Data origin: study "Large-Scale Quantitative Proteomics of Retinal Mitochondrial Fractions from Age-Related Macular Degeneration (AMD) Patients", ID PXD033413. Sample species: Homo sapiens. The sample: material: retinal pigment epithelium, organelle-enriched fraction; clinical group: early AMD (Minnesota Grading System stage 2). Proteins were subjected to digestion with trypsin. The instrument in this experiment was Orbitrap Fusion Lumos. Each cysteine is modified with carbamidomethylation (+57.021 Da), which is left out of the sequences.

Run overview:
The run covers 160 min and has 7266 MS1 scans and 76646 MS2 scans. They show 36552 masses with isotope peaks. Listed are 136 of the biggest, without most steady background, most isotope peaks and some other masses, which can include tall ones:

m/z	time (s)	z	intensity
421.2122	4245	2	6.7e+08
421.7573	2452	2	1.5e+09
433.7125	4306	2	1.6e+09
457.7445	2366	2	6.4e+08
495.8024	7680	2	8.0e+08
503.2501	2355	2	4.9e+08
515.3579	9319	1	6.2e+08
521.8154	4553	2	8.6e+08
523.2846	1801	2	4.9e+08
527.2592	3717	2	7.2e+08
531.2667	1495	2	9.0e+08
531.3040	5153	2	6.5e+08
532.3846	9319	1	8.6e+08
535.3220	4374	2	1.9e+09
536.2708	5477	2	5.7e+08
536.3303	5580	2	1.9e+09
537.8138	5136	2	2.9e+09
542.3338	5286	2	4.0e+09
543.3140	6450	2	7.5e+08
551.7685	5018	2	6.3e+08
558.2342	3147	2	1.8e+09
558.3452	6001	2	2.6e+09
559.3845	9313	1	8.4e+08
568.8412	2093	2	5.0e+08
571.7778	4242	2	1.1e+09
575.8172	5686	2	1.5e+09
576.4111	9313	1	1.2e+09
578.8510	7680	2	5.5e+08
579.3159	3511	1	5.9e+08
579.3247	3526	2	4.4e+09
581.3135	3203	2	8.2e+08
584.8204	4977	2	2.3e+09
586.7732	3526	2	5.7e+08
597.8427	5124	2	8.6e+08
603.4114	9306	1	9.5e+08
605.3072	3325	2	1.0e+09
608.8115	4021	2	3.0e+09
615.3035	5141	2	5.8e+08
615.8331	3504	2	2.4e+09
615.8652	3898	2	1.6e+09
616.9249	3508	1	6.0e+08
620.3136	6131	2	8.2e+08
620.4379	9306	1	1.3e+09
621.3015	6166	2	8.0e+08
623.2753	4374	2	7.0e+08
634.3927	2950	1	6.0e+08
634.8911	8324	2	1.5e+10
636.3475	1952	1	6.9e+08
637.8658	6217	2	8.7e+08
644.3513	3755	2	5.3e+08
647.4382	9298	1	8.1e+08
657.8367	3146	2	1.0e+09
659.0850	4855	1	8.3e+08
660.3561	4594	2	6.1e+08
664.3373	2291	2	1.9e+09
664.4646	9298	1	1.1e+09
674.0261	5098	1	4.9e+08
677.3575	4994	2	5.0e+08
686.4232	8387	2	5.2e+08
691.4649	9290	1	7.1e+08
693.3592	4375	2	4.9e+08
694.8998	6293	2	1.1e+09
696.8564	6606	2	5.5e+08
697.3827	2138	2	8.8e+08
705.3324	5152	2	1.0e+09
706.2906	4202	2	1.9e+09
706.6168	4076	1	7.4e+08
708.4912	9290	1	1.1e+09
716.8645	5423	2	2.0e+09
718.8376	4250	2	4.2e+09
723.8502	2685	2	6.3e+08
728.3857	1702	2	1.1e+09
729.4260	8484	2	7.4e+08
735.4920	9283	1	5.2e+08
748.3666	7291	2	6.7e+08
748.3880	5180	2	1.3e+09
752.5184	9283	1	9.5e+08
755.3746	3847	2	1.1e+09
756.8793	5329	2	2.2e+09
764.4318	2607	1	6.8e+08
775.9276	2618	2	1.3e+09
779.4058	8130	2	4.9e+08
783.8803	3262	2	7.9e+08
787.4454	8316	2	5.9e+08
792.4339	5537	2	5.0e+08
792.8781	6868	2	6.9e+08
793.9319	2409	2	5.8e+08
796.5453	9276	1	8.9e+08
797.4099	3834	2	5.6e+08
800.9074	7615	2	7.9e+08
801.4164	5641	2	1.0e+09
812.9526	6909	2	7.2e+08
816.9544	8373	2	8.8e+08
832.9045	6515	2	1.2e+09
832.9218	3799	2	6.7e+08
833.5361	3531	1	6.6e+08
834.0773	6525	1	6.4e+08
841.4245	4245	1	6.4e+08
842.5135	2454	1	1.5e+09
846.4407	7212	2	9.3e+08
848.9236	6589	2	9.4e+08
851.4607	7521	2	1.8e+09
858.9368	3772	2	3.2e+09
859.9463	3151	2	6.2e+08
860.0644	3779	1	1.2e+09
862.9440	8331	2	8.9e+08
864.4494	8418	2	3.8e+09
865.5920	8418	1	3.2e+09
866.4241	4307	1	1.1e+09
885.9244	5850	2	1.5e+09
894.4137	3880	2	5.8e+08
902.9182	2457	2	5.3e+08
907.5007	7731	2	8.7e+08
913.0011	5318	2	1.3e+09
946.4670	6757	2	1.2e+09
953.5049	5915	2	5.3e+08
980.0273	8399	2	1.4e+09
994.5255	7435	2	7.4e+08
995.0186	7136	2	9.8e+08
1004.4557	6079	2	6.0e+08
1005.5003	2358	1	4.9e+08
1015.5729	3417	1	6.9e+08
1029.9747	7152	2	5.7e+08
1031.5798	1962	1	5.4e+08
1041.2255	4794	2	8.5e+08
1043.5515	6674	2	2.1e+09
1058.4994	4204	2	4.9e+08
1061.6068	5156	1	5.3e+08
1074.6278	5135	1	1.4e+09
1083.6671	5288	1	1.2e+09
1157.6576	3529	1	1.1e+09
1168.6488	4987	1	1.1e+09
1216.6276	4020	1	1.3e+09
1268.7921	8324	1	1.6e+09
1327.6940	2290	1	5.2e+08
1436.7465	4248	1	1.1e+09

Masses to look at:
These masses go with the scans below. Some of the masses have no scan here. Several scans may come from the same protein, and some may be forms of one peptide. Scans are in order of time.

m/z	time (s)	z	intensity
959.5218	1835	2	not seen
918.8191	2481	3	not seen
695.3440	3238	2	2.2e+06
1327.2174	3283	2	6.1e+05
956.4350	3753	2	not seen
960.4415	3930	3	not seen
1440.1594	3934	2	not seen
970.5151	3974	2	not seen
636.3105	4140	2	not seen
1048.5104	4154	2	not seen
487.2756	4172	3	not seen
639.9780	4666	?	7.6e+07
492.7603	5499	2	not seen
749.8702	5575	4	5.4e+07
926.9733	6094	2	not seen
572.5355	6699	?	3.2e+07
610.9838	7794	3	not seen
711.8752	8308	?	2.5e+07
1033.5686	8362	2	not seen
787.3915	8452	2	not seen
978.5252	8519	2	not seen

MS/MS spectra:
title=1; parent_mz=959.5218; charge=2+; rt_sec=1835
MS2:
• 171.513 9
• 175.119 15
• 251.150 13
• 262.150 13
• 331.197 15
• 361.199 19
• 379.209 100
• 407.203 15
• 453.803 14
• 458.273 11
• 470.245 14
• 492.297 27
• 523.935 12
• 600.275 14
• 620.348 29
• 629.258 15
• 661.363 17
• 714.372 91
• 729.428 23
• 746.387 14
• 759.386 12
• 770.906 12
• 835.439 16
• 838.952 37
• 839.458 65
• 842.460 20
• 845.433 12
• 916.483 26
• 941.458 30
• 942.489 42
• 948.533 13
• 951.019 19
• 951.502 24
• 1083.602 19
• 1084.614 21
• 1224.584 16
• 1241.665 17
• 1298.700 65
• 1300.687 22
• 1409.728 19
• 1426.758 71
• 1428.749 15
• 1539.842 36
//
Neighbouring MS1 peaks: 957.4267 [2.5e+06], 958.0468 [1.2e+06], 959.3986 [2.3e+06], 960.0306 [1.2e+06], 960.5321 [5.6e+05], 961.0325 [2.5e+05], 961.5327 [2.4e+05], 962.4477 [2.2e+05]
Candidate: LQHLQGSALQKPFHASR, probability 99%
Protein: Coiled-coil domain-containing protein 22 (CCDC22, O60826)
Marked peaks: 175.119 [y1], 251.150 [int(HL)], 262.150 [y2], 361.199 [b3-H2O], 379.209 [b3], 470.245 [y4], 492.297 [b4], 620.348 [b5], 714.372 [y6], 746.387 [b7-H2O], 835.439 [b8], 838.952 [y15++], 839.458 [y15++ isotope], 842.460 [y7], 948.533 [b9], 951.019 [parent-NH3++], 1083.602 [y9], 1084.614 [y9 isotope], 1241.665 [y11], 1298.700 [y12], 1409.728 [y13-NH3], 1426.758 [y13], 1539.842 [y14]

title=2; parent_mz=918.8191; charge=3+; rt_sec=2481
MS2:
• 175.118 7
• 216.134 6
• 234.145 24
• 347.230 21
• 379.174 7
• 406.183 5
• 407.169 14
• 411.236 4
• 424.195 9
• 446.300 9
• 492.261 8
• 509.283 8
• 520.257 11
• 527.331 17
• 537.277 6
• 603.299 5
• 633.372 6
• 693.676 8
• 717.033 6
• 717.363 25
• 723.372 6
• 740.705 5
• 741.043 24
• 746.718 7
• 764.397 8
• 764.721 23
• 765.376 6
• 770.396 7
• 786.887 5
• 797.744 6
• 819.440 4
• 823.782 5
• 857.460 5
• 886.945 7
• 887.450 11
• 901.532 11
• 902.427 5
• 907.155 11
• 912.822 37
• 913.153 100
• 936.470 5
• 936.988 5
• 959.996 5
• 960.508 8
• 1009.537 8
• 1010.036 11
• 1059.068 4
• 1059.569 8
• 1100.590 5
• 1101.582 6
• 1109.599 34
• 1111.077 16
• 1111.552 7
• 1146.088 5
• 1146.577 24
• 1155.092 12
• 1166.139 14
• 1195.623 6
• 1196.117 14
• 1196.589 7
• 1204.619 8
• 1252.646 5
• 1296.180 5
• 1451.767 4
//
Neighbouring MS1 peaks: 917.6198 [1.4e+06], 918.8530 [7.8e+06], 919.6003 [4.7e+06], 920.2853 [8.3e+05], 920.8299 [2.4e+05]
Candidate: QGTHITVVSHSRPVGHCLEAAAVLSK, probability 90%
Protein: Pyruvate dehydrogenase E1 component subunit beta, mitochondrial (PDHB, P11177)
Marked peaks: 216.134 [y2-H2O], 234.145 [y2], 347.230 [y3], 406.183 [b4-H2O], 407.169 [b4-NH3], 424.195 [b4], 446.300 [y4], 509.283 [a5], 520.257 [b5-NH3], 537.277 [b5], 770.396 [b15-NH3++], 819.440 [b8-NH3], 901.532 [y9], 912.822 [parent-H2O+++], 913.153 [parent-NH3+++], 959.996 [y18++], 1009.537 [y19++], 1010.036 [y19++ isotope], 1059.068 [y20++], 1059.569 [y20++ isotope], 1100.590 [y21-H2O++], 1109.599 [y21++], 1146.088 [b22-H2O++], 1146.577 [b22-NH3++], 1155.092 [b22++], 1166.139 [y22++], 1195.623 [b23-H2O++], 1196.117 [b23-NH3++], 1204.619 [b23++], 1252.646 [b24-NH3++], 1296.180 [b25-NH3++], 1451.767 [y14]

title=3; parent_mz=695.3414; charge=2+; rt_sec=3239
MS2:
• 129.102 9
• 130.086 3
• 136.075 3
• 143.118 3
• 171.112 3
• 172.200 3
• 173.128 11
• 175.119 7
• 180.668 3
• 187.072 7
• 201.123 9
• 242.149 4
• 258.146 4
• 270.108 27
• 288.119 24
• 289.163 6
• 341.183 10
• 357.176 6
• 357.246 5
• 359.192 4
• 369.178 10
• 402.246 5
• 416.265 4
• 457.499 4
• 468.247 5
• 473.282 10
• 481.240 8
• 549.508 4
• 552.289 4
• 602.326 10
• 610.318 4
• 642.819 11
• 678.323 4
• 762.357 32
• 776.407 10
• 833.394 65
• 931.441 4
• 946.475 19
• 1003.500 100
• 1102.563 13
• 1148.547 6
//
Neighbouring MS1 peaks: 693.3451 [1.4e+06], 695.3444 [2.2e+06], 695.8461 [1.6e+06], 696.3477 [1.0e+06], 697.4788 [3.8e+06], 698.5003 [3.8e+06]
Candidate: ADTVGLACEAINR, probability 99%
Protein: DnaJ homolog subfamily C member 13 (DNAJC13, O75165)
Marked peaks: 143.118 [int(GL-CO)], 171.112 [int(GL)], 173.128 [int(TV-CO)], 175.119 [y1], 187.072 [b2], 201.123 [int(TV)], 242.149 [int(GLA)], 258.146 [int(TVG)], 270.108 [b3-H2O], 288.119 [b3], 289.163 [y2], 369.178 [b4-H2O], 402.246 [y3], 473.282 [y4], 602.326 [y5], 610.318 [b7-H2O], 762.357 [y6], 833.394 [y7], 946.475 [y8], 1003.500 [y9], 1102.563 [y10]

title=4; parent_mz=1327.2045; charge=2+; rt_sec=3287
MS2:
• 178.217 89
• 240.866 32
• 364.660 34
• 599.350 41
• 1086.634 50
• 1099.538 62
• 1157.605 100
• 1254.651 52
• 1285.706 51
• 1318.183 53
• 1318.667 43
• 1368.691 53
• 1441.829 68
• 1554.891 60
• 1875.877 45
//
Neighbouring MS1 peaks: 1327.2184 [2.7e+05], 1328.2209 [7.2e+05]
Candidate: VKETTYYDVLGVKPNATQEELKK, probability 60%
Protein: DnaJ homolog subfamily A member 1 (DNAJA1, P31689), if the peptide is right
Marked peaks: 1099.538 [b9], 1157.605 [y10], 1285.706 [y11], 1318.183 [parent-H2O++], 1368.691 [b12], 1441.829 [y13], 1554.891 [y14]

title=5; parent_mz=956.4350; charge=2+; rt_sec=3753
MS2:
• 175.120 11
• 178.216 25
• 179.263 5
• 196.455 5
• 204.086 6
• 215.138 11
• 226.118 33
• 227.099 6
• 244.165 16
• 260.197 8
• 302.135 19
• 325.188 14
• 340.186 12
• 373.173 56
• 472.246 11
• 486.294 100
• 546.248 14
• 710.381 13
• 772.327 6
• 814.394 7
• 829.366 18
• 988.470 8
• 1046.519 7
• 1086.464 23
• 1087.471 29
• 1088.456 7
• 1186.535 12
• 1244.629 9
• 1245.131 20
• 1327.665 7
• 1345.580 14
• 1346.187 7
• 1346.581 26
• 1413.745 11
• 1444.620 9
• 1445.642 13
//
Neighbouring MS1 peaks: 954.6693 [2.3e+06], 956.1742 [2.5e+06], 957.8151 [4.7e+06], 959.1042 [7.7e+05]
Candidate: ELPQVCVGAEGPEGPGCR, probability 90%
Protein: Mitogen-activated protein kinase kinase kinase kinase 2 (MAP4K2, Q12851)
Marked peaks: 175.120 [y1], 215.138 [a2], 340.186 [b3], 546.248 [y5], 772.327 [y7], 829.366 [y8], 1086.464 [y11], 1087.471 [y11 isotope], 1345.580 [y13], 1444.620 [y14]

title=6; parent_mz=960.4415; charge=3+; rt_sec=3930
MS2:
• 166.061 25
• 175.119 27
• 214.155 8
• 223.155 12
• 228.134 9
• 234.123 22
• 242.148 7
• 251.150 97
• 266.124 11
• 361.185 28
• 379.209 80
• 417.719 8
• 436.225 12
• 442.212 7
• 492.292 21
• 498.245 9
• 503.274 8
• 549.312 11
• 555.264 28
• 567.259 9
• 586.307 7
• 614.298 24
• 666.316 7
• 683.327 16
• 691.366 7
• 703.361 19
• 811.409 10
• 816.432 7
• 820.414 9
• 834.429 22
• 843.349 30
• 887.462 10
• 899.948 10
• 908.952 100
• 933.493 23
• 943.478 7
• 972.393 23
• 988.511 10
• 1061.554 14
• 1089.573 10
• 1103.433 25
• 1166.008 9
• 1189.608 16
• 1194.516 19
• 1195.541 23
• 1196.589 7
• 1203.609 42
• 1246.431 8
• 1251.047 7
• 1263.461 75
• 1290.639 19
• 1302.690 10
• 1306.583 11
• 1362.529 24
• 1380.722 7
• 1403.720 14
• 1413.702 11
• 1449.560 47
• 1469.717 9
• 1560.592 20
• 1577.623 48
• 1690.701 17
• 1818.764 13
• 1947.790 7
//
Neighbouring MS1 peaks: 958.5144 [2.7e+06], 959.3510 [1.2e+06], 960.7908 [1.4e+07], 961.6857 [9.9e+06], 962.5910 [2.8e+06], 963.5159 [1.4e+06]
Candidate: IHQIGPGMVQQIQSVCMECQGHGER, probability 99%
Protein: DnaJ homolog subfamily A member 1 (DNAJA1, P31689)
Marked peaks: 175.119 [y1], 214.155 [int(QI-CO)], 223.155 [a2], 228.134 [int(VQ)], 242.148 [int(QI)], 251.150 [b2], 266.124 [int(HQ)], 361.185 [y3], 379.209 [b3], 417.719 [b8++], 492.292 [b4], 498.245 [y4], 549.312 [b5], 555.264 [y5], 586.307 [b11-H2O++], 683.327 [y6], 834.429 [b8], 843.349 [y7], 933.493 [b9], 972.393 [y8], 1061.554 [b10], 1103.433 [y9], 1166.008 [y20++], 1189.608 [b11], 1194.516 [y21++], 1246.431 [y10-NH3], 1251.047 [y22++], 1263.461 [y10], 1302.690 [b12], 1306.583 [y23-NH3++], 1362.529 [y11], 1449.560 [y12], 1560.592 [y13-NH3], 1577.623 [y13], 1690.701 [y14], 1818.764 [y15]

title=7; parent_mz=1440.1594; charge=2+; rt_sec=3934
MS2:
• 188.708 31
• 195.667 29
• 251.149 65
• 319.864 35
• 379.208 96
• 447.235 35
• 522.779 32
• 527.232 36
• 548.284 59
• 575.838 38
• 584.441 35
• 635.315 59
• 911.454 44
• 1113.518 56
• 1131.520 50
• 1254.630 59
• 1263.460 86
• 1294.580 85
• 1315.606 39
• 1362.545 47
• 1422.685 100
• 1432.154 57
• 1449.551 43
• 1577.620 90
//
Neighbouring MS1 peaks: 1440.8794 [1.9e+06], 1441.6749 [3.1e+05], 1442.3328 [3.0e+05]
The same neutral mass as scan 6, at another charge and at about the same time. The peaks in common include scan 6's b2, b3, y10, y12 and y13.
Candidate: IHQIGPGMVQQIQSVCMECQGHGER, probability 90%
Protein: DnaJ homolog subfamily A member 1 (DNAJA1, P31689)
Marked peaks: 251.149 [b2], 379.208 [b3], 1263.460 [y10], 1449.551 [y12], 1577.620 [y13]

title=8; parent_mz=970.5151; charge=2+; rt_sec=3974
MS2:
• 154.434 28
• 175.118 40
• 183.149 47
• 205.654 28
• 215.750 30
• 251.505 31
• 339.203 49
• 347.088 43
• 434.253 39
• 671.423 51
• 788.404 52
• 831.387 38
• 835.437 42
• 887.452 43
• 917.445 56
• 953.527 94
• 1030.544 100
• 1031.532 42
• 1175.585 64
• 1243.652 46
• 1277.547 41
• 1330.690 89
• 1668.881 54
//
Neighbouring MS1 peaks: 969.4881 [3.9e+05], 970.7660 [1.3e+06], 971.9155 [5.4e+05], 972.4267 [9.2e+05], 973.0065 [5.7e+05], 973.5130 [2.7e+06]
Candidate: ATVPLQSNVIEAAPDMKR, probability 90%
Protein: DnaJ homolog subfamily C member 13 (DNAJC13, O75165)
Marked peaks: 175.118 [y1], 339.203 [int(PLQ)], 434.253 [y3], 788.404 [y7], 917.445 [y8], 1030.544 [y9], 1243.652 [y11], 1330.690 [y12], 1668.881 [y15]

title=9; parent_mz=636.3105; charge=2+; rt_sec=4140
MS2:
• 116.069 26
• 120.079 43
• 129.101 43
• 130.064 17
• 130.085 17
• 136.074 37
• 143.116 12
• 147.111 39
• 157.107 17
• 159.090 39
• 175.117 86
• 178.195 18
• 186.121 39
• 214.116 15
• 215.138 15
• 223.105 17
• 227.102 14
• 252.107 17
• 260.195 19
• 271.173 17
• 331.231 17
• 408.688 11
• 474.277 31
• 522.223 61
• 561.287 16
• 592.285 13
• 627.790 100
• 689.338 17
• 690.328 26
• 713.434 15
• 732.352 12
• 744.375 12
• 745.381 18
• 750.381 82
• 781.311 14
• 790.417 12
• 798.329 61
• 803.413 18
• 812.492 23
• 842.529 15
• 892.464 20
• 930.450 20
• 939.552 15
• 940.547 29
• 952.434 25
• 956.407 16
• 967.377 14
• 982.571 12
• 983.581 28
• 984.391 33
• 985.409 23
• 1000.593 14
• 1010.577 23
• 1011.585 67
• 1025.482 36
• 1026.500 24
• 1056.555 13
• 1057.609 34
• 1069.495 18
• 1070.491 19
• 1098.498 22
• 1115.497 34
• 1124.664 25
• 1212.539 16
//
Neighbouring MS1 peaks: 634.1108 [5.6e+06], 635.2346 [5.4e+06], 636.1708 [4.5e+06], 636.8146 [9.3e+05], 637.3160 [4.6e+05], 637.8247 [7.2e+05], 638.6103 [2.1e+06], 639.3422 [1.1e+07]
Candidate: RYSDFEWLR, probability 99%
Protein: Sorting nexin-3 (SNX3, O60493)
Marked peaks: 120.079 [Imm-F], 136.074 [Imm-Y], 157.107 [y1-H2O], 159.090 [Imm-W], 175.117 [y1], 271.173 [y2-NH3], 474.277 [y3], 522.223 [b4], 627.790 [parent-NH3++], 750.381 [y5], 798.329 [b6], 952.434 [y7], 967.377 [b7-NH3], 1115.497 [y8]
Probable co-eluting peptide: LRLEVTVQALK, 2+, precursor 635.40. Ions: 147.111 [y1], 260.195 [y2], 331.231 [y3], 939.552 [b8], 1000.593 [y9], 1010.577 [b9]

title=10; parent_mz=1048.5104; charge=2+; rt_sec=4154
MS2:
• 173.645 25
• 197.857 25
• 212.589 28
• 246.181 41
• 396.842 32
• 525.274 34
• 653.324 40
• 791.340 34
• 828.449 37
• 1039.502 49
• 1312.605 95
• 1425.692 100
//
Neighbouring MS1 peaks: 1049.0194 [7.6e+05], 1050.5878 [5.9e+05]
Candidate: ELGSANVISWNHHEFEVK, probability 60%
Protein: DnaJ homolog subfamily C member 13 (DNAJC13, O75165), if the peptide is right
Marked peaks: 246.181 [y2], 653.324 [b7-H2O], 1039.502 [y8], 1312.605 [y10], 1425.692 [y11]

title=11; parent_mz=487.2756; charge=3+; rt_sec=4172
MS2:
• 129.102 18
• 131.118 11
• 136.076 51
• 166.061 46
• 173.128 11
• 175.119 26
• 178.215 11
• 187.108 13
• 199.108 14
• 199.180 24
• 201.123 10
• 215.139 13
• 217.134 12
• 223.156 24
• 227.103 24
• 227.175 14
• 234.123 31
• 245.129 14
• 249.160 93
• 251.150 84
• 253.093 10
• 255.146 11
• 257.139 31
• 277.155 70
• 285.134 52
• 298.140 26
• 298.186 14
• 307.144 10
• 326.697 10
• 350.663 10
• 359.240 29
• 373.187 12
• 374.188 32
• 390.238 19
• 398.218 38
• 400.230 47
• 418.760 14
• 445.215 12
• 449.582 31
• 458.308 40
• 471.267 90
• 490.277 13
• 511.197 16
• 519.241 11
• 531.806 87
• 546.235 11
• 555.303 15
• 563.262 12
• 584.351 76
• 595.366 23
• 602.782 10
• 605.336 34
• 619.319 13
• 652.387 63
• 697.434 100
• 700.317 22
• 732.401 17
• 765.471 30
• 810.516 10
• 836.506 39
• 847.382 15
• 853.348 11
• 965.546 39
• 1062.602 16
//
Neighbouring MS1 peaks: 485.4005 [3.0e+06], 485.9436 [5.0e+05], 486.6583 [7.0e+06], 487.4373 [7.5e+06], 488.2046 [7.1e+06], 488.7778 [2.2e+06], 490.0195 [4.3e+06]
Candidate: IHFPEALGHVALR, probability 99%
Protein: Membrane-associated phosphatidylinositol transfer protein 1 (PITPNM1, O00562)
Marked peaks: 175.119 [y1], 223.156 [a2], 251.150 [b2], 298.140 [int(PEA)], 298.186 [y5++], 326.697 [y6++], 359.240 [y3], 398.218 [b3], 418.760 [y8++], 449.582 [y12+++], 458.308 [y4], 531.806 [y10++], 595.366 [y5], 605.336 [y11++], 652.387 [y6], 765.471 [y7], 836.506 [y8], 965.546 [y9], 1062.602 [y10]

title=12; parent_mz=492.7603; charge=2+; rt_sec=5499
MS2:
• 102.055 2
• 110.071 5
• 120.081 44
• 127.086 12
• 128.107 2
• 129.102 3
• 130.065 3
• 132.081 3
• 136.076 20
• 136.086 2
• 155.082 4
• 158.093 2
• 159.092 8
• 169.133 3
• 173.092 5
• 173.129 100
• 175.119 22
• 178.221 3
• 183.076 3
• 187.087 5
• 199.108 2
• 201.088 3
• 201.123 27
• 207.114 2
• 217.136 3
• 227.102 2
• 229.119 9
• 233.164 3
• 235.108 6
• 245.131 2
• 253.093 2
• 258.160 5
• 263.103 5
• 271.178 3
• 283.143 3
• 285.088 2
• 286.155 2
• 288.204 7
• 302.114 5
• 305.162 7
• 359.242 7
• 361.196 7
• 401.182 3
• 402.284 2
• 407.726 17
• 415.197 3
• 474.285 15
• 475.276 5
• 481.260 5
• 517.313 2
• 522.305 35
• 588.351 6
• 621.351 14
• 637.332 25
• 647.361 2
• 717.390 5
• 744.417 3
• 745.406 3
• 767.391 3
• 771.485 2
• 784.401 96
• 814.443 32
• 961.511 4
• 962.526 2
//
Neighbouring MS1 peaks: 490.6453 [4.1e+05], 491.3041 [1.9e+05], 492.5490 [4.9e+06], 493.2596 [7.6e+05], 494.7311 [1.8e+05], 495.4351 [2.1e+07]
Candidate: SIFDYALR, probability 99%
Protein: Phosphoinositide 3-kinase regulatory subunit 4 (PIK3R4, Q99570)
Marked peaks: 120.081 [Imm-F], 136.076 [Imm-Y], 158.093 [y1-NH3], 173.129 [a2], 175.119 [y1], 201.123 [b2], 207.114 [int(YA-CO)], 235.108 [int(YA)], 263.103 [int(FD)], 271.178 [y2-NH3], 288.204 [y2], 359.242 [y3], 522.305 [y4], 637.332 [y5], 784.401 [y6]

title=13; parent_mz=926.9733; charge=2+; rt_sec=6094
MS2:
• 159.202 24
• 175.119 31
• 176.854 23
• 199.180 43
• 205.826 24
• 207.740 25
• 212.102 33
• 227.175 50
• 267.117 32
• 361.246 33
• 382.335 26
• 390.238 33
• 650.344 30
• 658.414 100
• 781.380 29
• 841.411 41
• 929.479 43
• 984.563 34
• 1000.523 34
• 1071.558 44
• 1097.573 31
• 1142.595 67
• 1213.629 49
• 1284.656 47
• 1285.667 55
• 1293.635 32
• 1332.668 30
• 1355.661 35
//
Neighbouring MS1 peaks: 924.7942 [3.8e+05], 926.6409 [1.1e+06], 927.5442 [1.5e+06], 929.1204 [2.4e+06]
Candidate: none found

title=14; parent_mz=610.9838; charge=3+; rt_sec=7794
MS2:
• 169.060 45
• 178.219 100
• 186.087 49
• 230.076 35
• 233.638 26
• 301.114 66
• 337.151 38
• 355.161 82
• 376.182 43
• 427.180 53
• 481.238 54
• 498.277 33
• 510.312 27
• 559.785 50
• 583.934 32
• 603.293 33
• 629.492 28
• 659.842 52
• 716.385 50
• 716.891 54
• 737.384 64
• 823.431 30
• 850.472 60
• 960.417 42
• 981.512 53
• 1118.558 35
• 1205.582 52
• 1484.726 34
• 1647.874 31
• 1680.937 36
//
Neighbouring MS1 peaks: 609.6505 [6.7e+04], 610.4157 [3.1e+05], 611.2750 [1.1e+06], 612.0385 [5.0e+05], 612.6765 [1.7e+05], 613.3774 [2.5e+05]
Candidate: ANDVLLSHMITFLNDK, probability 99%
Protein: Phosphoinositide 3-kinase regulatory subunit 4 (PIK3R4, Q99570)
Marked peaks: 169.060 [b2-NH3], 186.087 [b2], 230.076 [int(ND)], 301.114 [b3], 376.182 [y3], 559.785 [y9++], 603.293 [y10++], 659.842 [y11++], 716.385 [y12++], 716.891 [y12++ isotope], 737.384 [y6], 823.431 [y14++], 850.472 [y7], 981.512 [y8], 1118.558 [y9], 1205.582 [y10]

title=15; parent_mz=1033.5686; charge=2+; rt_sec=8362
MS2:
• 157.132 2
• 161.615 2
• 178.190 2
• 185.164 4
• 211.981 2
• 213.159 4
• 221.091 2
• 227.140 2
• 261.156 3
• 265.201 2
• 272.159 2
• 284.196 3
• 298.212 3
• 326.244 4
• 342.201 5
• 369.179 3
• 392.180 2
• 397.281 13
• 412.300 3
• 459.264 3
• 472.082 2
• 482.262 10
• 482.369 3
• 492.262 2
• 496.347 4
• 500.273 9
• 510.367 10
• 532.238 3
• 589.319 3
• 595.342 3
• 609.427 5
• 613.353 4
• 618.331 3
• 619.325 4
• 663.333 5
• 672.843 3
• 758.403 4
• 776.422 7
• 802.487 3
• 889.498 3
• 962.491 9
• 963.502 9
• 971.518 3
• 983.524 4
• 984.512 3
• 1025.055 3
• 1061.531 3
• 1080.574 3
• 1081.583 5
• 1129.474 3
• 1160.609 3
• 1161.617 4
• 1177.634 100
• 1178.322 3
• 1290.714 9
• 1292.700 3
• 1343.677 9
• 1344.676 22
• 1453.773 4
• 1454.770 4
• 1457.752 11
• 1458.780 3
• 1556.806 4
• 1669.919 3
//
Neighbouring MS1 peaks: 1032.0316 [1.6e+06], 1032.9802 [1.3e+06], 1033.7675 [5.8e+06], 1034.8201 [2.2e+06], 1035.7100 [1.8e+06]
Candidate: SAILDLYIPPPPAVPYSPR, probability 90%
Protein: Connector enhancer of kinase suppressor of ras 3 (CNKSR3, Q6P9H4) (or a close relative)
Marked peaks: 272.159 [b3], 298.212 [int(AIL)], 342.201 [int(ILD)], 392.180 [int(DLY)], 482.262 [b5-H2O], 492.262 [y9++], 500.273 [b5], 589.319 [y11++], 595.342 [b6-H2O], 613.353 [b6], 619.325 [y5], 758.403 [b7-H2O], 776.422 [b7], 889.498 [b8], 983.524 [y9], 1025.055 [parent-NH3++], 1080.574 [y10], 1160.609 [y11-NH3], 1161.617 [y11-NH3 isotope], 1177.634 [y11], 1290.714 [y12], 1453.773 [y13], 1454.770 [y13 isotope]

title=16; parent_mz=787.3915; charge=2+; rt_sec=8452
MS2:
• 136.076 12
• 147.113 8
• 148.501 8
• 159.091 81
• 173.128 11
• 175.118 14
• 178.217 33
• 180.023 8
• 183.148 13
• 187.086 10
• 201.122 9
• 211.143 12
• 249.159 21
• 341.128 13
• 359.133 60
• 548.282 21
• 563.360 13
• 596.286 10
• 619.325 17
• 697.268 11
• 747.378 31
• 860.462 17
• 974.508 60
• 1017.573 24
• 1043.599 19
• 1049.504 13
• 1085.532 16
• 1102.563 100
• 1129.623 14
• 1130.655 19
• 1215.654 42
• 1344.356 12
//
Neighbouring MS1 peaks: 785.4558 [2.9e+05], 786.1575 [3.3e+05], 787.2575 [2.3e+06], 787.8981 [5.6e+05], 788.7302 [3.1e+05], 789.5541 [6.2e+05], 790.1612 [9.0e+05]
Candidate: DGWIQNLQALMER, probability 99%
Protein: Tuberin (TSC2, P49815)
Marked peaks: 159.091 [Imm-W], 175.118 [y1], 359.133 [b3], 548.282 [y4], 619.325 [y5], 747.378 [y6], 860.462 [y7], 974.508 [y8], 1085.532 [y9-NH3], 1102.563 [y9], 1215.654 [y10]

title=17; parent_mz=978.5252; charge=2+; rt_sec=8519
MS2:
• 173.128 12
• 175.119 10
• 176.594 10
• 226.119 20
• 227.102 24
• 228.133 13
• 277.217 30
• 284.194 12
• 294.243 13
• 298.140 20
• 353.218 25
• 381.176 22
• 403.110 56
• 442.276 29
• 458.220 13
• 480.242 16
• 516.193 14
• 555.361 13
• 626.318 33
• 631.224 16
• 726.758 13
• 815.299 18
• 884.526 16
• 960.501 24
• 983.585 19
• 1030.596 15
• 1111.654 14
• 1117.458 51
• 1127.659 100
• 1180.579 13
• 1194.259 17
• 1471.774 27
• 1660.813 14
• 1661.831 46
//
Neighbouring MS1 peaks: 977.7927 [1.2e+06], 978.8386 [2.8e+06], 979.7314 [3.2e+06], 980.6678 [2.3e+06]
Candidate: SLEELCLQVTDLLPGLR, probability 90%
Protein: Sterol regulatory element-binding protein cleavage-activating protein (SCAP, Q12770)
Marked peaks: 173.128 [a2], 175.119 [y1], 442.276 [y4], 555.361 [y5], 884.526 [y8], 983.585 [y9], 1111.654 [y10]

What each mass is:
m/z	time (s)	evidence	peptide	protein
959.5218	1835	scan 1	LQHLQGSALQKPFHASR	CCDC22
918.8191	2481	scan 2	QGTHITVVSHSRPVGHCLEAAAVLSK	PDHB
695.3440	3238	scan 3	ADTVGLACEAINR	DNAJC13
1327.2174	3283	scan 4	VKETTYYDVLGVKPNATQEELKK (uncertain)	DNAJA1, if the peptide is right
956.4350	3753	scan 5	ELPQVCVGAEGPEGPGCR	MAP4K2
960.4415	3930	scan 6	IHQIGPGMVQQIQSVCMECQGHGER	DNAJA1
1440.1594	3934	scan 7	IHQIGPGMVQQIQSVCMECQGHGER	DNAJA1
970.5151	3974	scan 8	ATVPLQSNVIEAAPDMKR	DNAJC13
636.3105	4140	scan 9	RYSDFEWLR	SNX3
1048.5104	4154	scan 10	ELGSANVISWNHHEFEVK (uncertain)	DNAJC13, if the peptide is right
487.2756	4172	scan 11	IHFPEALGHVALR	PITPNM1
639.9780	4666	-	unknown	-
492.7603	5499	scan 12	SIFDYALR	PIK3R4
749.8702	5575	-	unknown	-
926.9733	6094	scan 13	unknown	-
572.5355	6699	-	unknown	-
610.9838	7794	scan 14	ANDVLLSHMITFLNDK	PIK3R4
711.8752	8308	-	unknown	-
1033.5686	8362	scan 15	SAILDLYIPPPPAVPYSPR	CNKSR3 (or a close relative)
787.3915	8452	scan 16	DGWIQNLQALMER	TSC2
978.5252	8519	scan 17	SLEELCLQVTDLLPGLR	SCAP

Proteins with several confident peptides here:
- Scans 3 and 8: 2 peptides of DnaJ homolog subfamily C member 13 (DNAJC13, O75165). These scans cover residues 953-970 and 2103-2115 of its 2243 residues. Scan 10 may belong here too.
- Scans 12 and 14: 2 peptides of Phosphoinositide 3-kinase regulatory subunit 4 (PIK3R4, Q99570). These scans cover residues 573-588 and 727-734 of its 1358 residues.